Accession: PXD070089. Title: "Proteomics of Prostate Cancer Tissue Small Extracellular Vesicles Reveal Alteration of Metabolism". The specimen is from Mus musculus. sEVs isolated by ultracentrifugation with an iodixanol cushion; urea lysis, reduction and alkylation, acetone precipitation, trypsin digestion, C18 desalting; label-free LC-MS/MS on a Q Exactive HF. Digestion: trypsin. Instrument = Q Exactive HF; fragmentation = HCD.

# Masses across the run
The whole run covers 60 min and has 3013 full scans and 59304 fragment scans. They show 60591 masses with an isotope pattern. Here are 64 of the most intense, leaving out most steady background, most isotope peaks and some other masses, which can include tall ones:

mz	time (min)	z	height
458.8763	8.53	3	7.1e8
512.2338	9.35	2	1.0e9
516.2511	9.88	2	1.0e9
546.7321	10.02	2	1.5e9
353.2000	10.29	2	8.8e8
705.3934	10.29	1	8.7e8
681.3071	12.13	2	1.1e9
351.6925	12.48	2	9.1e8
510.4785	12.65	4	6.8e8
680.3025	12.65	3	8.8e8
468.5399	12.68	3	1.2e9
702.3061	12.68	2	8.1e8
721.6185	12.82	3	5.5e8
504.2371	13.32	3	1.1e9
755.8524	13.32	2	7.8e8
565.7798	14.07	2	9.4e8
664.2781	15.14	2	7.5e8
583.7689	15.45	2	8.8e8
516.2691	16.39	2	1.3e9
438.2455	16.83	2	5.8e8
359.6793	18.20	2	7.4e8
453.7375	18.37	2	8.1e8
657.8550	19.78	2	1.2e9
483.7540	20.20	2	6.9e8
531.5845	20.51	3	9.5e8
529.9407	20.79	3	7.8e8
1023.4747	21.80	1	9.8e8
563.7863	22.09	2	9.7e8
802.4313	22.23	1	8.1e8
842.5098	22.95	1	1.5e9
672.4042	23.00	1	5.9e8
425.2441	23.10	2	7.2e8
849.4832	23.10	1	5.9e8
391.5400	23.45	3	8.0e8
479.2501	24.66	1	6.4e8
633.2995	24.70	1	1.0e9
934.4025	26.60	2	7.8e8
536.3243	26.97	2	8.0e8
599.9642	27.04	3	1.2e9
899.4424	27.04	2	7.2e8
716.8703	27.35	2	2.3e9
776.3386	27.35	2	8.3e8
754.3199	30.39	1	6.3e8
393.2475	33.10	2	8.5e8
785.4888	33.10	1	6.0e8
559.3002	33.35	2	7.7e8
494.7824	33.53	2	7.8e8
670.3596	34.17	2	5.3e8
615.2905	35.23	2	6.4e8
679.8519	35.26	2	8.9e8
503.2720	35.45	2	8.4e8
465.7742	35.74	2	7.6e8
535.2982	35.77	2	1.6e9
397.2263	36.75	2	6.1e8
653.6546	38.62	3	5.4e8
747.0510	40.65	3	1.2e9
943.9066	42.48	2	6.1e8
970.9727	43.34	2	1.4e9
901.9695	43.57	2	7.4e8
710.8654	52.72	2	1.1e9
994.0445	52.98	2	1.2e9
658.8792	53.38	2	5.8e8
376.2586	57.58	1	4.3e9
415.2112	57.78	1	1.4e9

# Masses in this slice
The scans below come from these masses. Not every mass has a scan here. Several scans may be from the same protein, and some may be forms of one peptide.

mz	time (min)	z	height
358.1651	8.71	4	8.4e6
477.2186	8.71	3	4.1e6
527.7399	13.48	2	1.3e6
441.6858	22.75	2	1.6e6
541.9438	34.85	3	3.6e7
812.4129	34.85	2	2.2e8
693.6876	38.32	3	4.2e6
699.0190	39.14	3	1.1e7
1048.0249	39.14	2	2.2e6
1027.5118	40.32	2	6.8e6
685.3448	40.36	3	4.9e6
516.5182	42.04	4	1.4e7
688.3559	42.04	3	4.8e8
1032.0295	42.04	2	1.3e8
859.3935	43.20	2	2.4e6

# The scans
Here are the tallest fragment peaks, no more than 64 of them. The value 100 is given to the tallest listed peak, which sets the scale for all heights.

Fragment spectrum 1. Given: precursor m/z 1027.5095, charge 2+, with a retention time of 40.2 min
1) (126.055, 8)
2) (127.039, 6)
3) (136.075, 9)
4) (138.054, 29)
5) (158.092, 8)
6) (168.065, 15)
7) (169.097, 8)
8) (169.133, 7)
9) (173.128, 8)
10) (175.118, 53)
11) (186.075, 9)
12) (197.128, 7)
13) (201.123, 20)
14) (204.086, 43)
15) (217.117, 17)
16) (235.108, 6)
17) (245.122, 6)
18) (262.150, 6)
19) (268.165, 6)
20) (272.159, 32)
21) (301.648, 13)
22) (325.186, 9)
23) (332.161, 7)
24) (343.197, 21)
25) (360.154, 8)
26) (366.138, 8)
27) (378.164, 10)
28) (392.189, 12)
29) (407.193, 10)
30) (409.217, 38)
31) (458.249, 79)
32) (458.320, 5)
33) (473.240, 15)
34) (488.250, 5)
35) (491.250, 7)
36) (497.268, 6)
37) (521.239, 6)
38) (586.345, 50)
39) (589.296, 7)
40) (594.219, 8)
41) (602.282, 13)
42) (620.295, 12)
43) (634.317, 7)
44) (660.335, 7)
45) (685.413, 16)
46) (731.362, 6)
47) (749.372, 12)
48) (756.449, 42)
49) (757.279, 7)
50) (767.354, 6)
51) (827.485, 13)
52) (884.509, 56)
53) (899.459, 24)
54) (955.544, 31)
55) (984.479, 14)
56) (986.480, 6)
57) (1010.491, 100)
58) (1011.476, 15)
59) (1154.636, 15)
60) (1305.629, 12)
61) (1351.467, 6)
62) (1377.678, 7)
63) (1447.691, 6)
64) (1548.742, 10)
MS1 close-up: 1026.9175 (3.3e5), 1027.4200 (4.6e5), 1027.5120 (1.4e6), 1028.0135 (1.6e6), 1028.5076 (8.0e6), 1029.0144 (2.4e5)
Putative peptide: SLAAYTAAC[+47.9847]QAAGAAVKPWR, 90%
Source protein: Mucin-2 (Fcgbpl1, E9PVG8)
Fragment annotation: y1 at 175.118 | y3 at 458.249 | y4 at 586.345 | y5 at 685.413 | y6 at 756.449 | y7 at 827.485 | y8 at 884.509 | y9 at 955.544 | y11 at 1154.636 | y12 at 1305.629 | y14 at 1447.691 | y15 at 1548.742 | b2 at 201.123 | b3 at 272.159 | b4 at 343.197 | b8 at 749.372 | y1-NH3 at 158.092 | b4-H2O at 325.186 | b5-H2O at 488.250 | b6-H2O at 589.296 | b7-H2O at 660.335 | b8-H2O at 731.362 | a2 at 173.128 | int AY at 235.108 | int AAYT at 407.193 | imm. Y at 136.075

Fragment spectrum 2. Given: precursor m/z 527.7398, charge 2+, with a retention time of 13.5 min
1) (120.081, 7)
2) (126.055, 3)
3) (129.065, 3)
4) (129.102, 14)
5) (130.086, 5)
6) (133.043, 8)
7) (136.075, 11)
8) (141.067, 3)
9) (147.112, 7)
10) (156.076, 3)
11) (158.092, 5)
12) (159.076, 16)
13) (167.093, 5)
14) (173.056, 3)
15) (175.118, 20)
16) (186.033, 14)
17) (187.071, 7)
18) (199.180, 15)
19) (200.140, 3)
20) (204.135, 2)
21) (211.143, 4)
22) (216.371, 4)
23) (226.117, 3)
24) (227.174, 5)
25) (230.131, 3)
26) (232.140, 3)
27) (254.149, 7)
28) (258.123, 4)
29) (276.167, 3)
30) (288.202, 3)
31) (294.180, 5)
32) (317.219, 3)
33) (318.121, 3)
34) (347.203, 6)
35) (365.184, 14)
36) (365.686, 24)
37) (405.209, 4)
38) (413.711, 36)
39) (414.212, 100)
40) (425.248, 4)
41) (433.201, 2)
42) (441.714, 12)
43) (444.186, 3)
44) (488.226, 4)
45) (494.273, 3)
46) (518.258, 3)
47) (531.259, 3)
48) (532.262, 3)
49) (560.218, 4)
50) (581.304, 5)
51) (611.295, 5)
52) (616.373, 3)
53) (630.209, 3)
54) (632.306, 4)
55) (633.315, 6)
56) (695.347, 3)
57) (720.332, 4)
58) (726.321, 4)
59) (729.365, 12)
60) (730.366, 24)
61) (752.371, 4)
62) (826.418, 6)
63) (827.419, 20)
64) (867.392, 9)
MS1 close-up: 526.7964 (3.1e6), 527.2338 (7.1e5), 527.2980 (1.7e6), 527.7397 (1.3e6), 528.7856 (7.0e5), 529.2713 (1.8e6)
Putative peptide: GDRDYLC[+57.0215]R, 85%
Source protein: Mucin-2 (Fcgbpl1, E9PVG8)
Fragment annotation: y1 at 175.118 | y4 at 611.295 | y5 at 726.321 | y6²⁺ at 441.714 | b2 at 173.056 | b4 at 444.186 | b6 at 720.332 | y1-NH3 at 158.092 | y2-NH3 at 318.121 | y6-NH3²⁺ at 433.201 | imm. C(cam) at 133.043 | imm. Y at 136.075

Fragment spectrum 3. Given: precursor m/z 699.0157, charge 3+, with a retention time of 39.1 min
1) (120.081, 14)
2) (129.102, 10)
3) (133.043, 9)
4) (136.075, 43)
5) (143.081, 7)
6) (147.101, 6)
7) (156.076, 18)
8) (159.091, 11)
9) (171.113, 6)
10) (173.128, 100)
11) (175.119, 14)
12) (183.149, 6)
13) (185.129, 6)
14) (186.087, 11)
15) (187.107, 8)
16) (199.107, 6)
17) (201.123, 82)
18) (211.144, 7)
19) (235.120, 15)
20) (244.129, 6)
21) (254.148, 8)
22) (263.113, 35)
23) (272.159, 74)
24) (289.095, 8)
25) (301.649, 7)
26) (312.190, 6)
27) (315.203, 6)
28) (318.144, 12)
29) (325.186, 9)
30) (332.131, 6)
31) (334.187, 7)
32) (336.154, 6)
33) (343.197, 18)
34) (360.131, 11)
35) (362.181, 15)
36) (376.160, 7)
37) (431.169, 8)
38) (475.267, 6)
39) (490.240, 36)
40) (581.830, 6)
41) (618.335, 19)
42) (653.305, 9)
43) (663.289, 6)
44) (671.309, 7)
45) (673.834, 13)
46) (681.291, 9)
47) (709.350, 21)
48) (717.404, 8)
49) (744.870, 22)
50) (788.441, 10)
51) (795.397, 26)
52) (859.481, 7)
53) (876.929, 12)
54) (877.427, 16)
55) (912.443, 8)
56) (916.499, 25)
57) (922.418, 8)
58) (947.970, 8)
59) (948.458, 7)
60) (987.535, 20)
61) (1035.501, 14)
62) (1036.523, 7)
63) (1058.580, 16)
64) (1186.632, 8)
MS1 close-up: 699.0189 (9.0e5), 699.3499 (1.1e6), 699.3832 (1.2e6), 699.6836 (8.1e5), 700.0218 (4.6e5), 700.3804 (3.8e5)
Against scan 1, this peptide measures about 41.02 Da heavier. The peaks in common include that scan's b2, b3, b4 and y1.
Putative peptide: SLAAYTAAC[+57.0215]QAAGAAVKPW[+31.9898]R, 90%
Source protein: Mucin-2 (Fcgbpl1, E9PVG8)
Fragment annotation: y1 at 175.119 | y3 at 490.240 | y4 at 618.335 | y5 at 717.404 | y6 at 788.441 | y7 at 859.481 | y8 at 916.499 | y9 at 987.535 | y10 at 1058.580 | y11 at 1186.632 | y12²⁺ at 673.834 | y13²⁺ at 709.350 | y14²⁺ at 744.870 | y15²⁺ at 795.397 | y16²⁺ at 876.929 | y17²⁺ at 912.443 | y18²⁺ at 947.970 | b2 at 201.123 | b3 at 272.159 | b4 at 343.197 | y2-NH3 at 376.160 | b3-H2O at 254.148 | b4-H2O at 325.186 | a2 at 173.128 | a4 at 315.203 | int AA at 143.081 | int AV at 171.113 | int LA at 185.129 | int TAA at 244.129 | int C[+57.0215]Q at 289.095 | int AYT-H2O at 318.144 | int AYT at 336.154 | int AC[+57.0215]Q at 360.131 | int AAC[+57.0215]Q at 431.169 | imm. C(cam) at 133.043 | imm. Y at 136.075 | imm. W at 159.091 | y16²⁺ isotope at 877.427

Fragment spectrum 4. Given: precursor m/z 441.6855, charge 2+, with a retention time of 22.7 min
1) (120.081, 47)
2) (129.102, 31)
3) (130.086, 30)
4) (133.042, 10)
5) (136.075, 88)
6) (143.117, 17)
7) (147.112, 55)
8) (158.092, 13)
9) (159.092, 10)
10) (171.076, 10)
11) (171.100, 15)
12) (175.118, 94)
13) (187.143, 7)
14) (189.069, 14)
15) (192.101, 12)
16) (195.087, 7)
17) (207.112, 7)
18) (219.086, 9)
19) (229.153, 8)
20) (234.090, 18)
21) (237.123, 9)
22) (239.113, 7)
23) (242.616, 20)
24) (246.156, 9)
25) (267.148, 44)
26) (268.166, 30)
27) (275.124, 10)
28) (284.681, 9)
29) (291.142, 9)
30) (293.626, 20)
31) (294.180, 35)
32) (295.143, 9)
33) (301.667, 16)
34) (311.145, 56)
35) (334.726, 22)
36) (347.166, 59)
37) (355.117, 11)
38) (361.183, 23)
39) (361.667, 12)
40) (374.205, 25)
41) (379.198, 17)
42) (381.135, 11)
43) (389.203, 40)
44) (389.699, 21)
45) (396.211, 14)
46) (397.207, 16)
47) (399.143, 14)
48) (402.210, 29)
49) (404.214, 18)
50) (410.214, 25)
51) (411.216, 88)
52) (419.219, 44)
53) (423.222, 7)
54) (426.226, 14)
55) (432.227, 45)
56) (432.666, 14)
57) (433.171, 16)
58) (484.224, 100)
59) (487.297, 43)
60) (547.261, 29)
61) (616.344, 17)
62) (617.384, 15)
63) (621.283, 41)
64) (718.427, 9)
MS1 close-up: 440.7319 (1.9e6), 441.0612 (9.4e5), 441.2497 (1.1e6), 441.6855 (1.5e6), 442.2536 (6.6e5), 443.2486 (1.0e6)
Putative peptide: C[+57.0215]THHGDR, 98%
Source protein: Mucin-2 (Fcgbpl1, E9PVG8)
Fragment annotation: y1 at 175.118 | y3 at 347.166 | y4 at 484.224 | y4²⁺ at 242.616 | y5 at 621.283 | y5²⁺ at 311.145 | y6²⁺ at 361.667 | b3 at 399.143 | y1-NH3 at 158.092 | b3-H2O at 381.135 | a1 at 133.042 | a2 at 234.090 | precursor-NH3²⁺ at 433.171

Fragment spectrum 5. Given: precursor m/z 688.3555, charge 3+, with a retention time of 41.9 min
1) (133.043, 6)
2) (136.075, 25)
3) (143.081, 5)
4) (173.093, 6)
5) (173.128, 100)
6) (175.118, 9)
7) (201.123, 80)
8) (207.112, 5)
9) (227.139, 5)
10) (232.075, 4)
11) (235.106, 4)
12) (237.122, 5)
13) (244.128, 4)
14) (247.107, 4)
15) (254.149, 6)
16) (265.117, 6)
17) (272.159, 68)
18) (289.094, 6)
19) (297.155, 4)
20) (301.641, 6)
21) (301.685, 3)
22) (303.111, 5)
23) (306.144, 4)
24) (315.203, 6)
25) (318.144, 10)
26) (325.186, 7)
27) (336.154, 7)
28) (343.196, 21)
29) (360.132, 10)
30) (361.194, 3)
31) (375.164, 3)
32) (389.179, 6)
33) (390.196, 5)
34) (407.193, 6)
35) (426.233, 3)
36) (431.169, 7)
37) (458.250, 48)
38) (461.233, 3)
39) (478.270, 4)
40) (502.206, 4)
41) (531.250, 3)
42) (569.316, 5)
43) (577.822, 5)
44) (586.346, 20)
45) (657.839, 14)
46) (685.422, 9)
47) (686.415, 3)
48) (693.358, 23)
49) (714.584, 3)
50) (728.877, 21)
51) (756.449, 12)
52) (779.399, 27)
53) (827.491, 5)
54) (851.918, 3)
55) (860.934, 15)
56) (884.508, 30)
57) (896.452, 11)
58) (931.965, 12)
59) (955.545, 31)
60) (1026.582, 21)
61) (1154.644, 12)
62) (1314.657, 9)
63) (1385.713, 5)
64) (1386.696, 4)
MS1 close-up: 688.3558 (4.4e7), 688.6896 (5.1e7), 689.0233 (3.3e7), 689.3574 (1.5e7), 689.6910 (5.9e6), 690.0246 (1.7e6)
Against scan 1, the neutral mass is about 9.04 Da heavier. Shared peaks include scan 1's y3, y4, y5, y6, y7, y8, y9 and y11. Shifted by that mass: that scan's y12 to 1314.657.
Putative peptide: SLAAYTAAC[+57.0215]QAAGAAVKPWR, 99%
Source protein: Mucin-2 (Fcgbpl1, E9PVG8)
Fragment annotation: y1 at 175.118 | y2 at 361.194 | y3 at 458.250 | y4 at 586.346 | y5 at 685.422 | y6 at 756.449 | y7 at 827.491 | y8 at 884.508 | y9 at 955.545 | y9²⁺ at 478.270 | y10 at 1026.582 | y11 at 1154.644 | y11²⁺ at 577.822 | y12 at 1314.657 | y12²⁺ at 657.839 | y13 at 1385.713 | y13²⁺ at 693.358 | y14²⁺ at 728.877 | y15²⁺ at 779.399 | y16²⁺ at 860.934 | y17²⁺ at 896.452 | y18²⁺ at 931.965 | b2 at 201.123 | b3 at 272.159 | b4 at 343.196 | y4-NH3 at 569.316 | b3-H2O at 254.149 | b4-H2O at 325.186 | a2 at 173.128 | a4 at 315.203 | int AA at 143.081 | int TA at 173.093 | int AY-CO at 207.112 | int AC[+57.0215] at 232.075 | int AY at 235.106 | int YT-CO at 237.122 | int TAA at 244.128 | int YT-H2O at 247.107 | int YT at 265.117 | int C[+57.0215]Q at 289.094 | int AAC[+57.0215] at 303.111 | int AAY at 306.144 | int AYT-H2O at 318.144 | int AYT at 336.154 | int AC[+57.0215]Q at 360.132 | int AAYT at 407.193 | int AAC[+57.0215]Q at 431.169 | imm. C(cam) at 133.043 | imm. Y at 136.075

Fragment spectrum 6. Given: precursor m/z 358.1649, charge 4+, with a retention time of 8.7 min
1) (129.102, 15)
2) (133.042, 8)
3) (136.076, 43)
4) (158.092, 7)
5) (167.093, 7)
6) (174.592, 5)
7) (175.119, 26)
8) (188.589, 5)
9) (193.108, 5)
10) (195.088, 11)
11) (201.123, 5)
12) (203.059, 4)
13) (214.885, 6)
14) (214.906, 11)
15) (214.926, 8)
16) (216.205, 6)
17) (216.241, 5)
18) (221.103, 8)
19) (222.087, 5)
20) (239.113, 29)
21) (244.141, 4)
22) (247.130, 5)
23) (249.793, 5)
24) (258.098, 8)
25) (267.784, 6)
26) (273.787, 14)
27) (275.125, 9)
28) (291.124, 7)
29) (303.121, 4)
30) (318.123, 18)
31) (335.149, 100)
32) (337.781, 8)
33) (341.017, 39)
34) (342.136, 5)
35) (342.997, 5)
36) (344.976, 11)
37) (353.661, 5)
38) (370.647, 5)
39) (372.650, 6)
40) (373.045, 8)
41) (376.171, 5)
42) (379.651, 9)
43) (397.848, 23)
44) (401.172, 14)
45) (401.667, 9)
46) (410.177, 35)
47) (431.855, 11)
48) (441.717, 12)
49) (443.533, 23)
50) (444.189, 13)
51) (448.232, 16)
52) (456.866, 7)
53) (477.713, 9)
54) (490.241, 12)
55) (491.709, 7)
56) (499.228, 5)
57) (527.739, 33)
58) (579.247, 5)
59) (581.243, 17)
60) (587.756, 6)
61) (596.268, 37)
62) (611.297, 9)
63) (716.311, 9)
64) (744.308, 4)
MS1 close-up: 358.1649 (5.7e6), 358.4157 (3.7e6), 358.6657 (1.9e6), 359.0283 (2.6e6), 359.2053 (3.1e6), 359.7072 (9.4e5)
Compared with scan 2, this peptide measures about 375.17 Da heavier. Recurring here: that scan's y1, y4 and y6²⁺.
Putative peptide: THHGDRDYLC[+57.0215]R, 99%
Source protein: Mucin-2 (Fcgbpl1, E9PVG8)
Fragment annotation: y1 at 175.119 | y2 at 335.149 | y3 at 448.232 | y4 at 611.297 | y6²⁺ at 441.717 | y7²⁺ at 499.228 | y8²⁺ at 527.739 | y9²⁺ at 596.268 | y9³⁺ at 397.848 | y10³⁺ at 443.533 | b2 at 239.113 | b3 at 376.171 | b3²⁺ at 188.589 | b7²⁺ at 410.177 | b7³⁺ at 273.787 | b8²⁺ at 491.709 | y1-NH3 at 158.092 | y2-NH3 at 318.123 | y9-NH3²⁺ at 587.756 | b2-H2O at 221.103 | b7-H2O²⁺ at 401.172 | b7-NH3²⁺ at 401.667 | precursor-H2O⁴⁺ at 353.661 | int HG-CO at 167.093 | int HG at 195.088 | int HH-CO at 247.130 | int HH at 275.125 | imm. C(cam) at 133.042 | imm. Y at 136.076

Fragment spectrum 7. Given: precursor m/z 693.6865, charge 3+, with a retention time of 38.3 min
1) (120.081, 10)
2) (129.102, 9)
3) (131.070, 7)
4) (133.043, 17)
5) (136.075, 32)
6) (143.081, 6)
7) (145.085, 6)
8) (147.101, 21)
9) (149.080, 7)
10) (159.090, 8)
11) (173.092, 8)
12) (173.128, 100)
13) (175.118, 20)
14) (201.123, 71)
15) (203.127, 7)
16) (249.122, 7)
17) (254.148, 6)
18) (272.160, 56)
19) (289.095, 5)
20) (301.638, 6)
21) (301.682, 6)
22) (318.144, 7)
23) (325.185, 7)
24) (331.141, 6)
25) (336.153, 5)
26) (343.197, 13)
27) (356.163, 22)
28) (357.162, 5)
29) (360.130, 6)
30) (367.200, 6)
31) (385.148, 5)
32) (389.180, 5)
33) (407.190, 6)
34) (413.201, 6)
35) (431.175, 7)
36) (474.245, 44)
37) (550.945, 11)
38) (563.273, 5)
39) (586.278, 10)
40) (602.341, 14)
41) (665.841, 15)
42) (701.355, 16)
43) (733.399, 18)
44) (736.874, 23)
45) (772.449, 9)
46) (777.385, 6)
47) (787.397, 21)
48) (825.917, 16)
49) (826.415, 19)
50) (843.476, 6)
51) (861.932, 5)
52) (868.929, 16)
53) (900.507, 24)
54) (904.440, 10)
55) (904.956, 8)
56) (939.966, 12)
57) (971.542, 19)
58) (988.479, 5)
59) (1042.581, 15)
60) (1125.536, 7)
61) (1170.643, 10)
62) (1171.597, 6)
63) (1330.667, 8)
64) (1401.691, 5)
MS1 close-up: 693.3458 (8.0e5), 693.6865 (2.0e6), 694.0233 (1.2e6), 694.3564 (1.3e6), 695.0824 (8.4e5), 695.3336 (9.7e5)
Against scan 5, the neutral mass is about 15.99 Da heavier. Shared peaks include scan 5's b2, b3, b4 and y1. Shifted by that mass: scan 5's y3 to 474.245, y4 to 602.341, y6 to 772.449, y7 to 843.476, y8 to 900.507.
Putative peptide: SLAAYTAAC[+57.0215]QAAGAAVKP[+15.9949]WR, 70% or SLAAYTAAC[+57.0215]QAAGAAVKPW[+15.9949]R, 5%
These differ only in where the modification sits.
Source protein: Mucin-2 (Fcgbpl1, E9PVG8), if the peptide is right
Fragment annotation for the first candidate: y1 at 175.118 | y3 at 474.245 | y4 at 602.341 | y6 at 772.449 | y7 at 843.476 | y8 at 900.507 | y9 at 971.542 | y10 at 1042.581 | y11 at 1170.643 | y12 at 1330.667 | y12²⁺ at 665.841 | y13 at 1401.691 | y13²⁺ at 701.355 | y14²⁺ at 736.874 | y15²⁺ at 787.397 | y16²⁺ at 868.929 | y17²⁺ at 904.440 | y18²⁺ at 939.966 | b2 at 201.123 | b3 at 272.160 | b4 at 343.197 | b3-H2O at 254.148 | b4-H2O at 325.185 | a2 at 173.128 | int AA at 143.081 | int TA at 173.092 | int C[+57.0215]Q at 289.095 | int AYT-H2O at 318.144 | int AYT at 336.153 | int AAYT at 407.190 | imm. C(cam) at 133.043 | imm. Y at 136.075 | imm. W at 159.090

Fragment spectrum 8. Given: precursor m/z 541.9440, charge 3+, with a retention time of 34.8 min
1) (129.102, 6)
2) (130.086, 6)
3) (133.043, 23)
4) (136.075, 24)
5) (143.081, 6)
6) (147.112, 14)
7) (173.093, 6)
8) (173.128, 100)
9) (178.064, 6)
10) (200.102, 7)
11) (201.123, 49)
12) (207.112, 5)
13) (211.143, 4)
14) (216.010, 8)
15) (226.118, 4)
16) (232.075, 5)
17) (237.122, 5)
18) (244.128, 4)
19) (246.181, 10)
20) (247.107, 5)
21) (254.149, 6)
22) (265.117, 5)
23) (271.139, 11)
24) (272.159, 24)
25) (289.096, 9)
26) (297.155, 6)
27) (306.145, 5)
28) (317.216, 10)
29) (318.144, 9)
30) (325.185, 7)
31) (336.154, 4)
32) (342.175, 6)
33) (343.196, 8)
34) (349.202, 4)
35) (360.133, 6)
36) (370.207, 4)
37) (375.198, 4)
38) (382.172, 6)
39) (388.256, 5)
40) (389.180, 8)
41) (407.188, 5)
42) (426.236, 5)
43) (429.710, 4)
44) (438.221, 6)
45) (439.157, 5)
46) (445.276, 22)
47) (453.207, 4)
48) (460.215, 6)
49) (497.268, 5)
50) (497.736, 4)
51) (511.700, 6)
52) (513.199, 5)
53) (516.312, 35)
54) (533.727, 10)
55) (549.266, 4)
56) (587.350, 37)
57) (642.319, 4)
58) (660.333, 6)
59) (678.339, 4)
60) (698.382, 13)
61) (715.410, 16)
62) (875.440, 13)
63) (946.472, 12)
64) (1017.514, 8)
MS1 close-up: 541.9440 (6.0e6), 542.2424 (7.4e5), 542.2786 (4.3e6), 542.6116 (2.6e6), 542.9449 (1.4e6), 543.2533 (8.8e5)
Relative to scan 5, the neutral mass is about 439.23 Da lighter. Recurring here: scan 5's b2, b3 and b4. Moved by the same mass: that scan's y4 to 147.112 (y1 here), y5 to 246.181 (y2 here), y6 to 317.216 (y3 here), y7 to 388.256 (y4 here), y8 to 445.276 (y5 here).
Putative peptide: SLAAYTAAC[+57.0215]QAAGAAVK, 99%
Source protein: Mucin-2 (Fcgbpl1, E9PVG8)
Fragment annotation: y1 at 147.112 | y2 at 246.181 | y3 at 317.216 | y4 at 388.256 | y5 at 445.276 | y6 at 516.312 | y7 at 587.350 | y8 at 715.410 | y9 at 875.440 | y9²⁺ at 438.221 | y10 at 946.472 | y11 at 1017.514 | b2 at 201.123 | b3 at 272.159 | b4 at 343.196 | b7 at 678.339 | y1-H2O at 129.102 | y1-NH3 at 130.086 | y8-NH3 at 698.382 | y9-NH3²⁺ at 429.710 | b3-H2O at 254.149 | b4-H2O at 325.185 | b7-H2O at 660.333 | a2 at 173.128 | int AA at 143.081 | int TA at 173.093 | int QA at 200.102 | int TAA-H2O at 226.118 | int AC[+57.0215] at 232.075 | int YT-CO at 237.122 | int TAA at 244.128 | int YT-H2O at 247.107 | int YT at 265.117 | int QAA at 271.139 | int C[+57.0215]Q at 289.096 | int AAY at 306.145 | int AYT-H2O at 318.144 | int AYT at 336.154 | int AC[+57.0215]Q at 360.133 | int AAYT at 407.188 | imm. C(cam) at 133.043 | imm. Y at 136.075

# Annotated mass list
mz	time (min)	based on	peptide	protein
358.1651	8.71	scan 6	THHGDRDYLC[+57.0215]R	Fcgbpl1
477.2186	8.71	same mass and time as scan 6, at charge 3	THHGDRDYLC[+57.0215]R	Fcgbpl1
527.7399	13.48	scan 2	GDRDYLC[+57.0215]R	Fcgbpl1
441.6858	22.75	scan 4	C[+57.0215]THHGDR	Fcgbpl1
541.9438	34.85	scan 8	SLAAYTAAC[+57.0215]QAAGAAVK	Fcgbpl1
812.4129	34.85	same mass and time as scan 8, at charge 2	SLAAYTAAC[+57.0215]QAAGAAVK	Fcgbpl1
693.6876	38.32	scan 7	SLAAYTAAC[+57.0215]QAAGAAVKP[+15.9949]WR (uncertain)	Fcgbpl1, if the peptide is right
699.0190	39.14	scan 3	SLAAYTAAC[+57.0215]QAAGAAVKPW[+31.9898]R	Fcgbpl1
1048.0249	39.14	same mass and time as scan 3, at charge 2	SLAAYTAAC[+57.0215]QAAGAAVKPW[+31.9898]R	Fcgbpl1
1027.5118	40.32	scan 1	SLAAYTAAC[+47.9847]QAAGAAVKPWR	Fcgbpl1
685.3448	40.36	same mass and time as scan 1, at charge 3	SLAAYTAAC[+47.9847]QAAGAAVKPWR	Fcgbpl1
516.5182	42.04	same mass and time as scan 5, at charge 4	SLAAYTAAC[+57.0215]QAAGAAVKPWR	Fcgbpl1
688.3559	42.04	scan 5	SLAAYTAAC[+57.0215]QAAGAAVKPWR	Fcgbpl1
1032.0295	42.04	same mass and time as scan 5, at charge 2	SLAAYTAAC[+57.0215]QAAGAAVKPWR	Fcgbpl1
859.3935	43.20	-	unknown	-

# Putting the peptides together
- Scans 1, 2, 3, 4, 5, 6 and 8: 5 peptides of Mucin-2 (Fcgbpl1, E9PVG8). These scans cover residues 2257-2288 of its 2581 residues. Scan 7 may belong here too.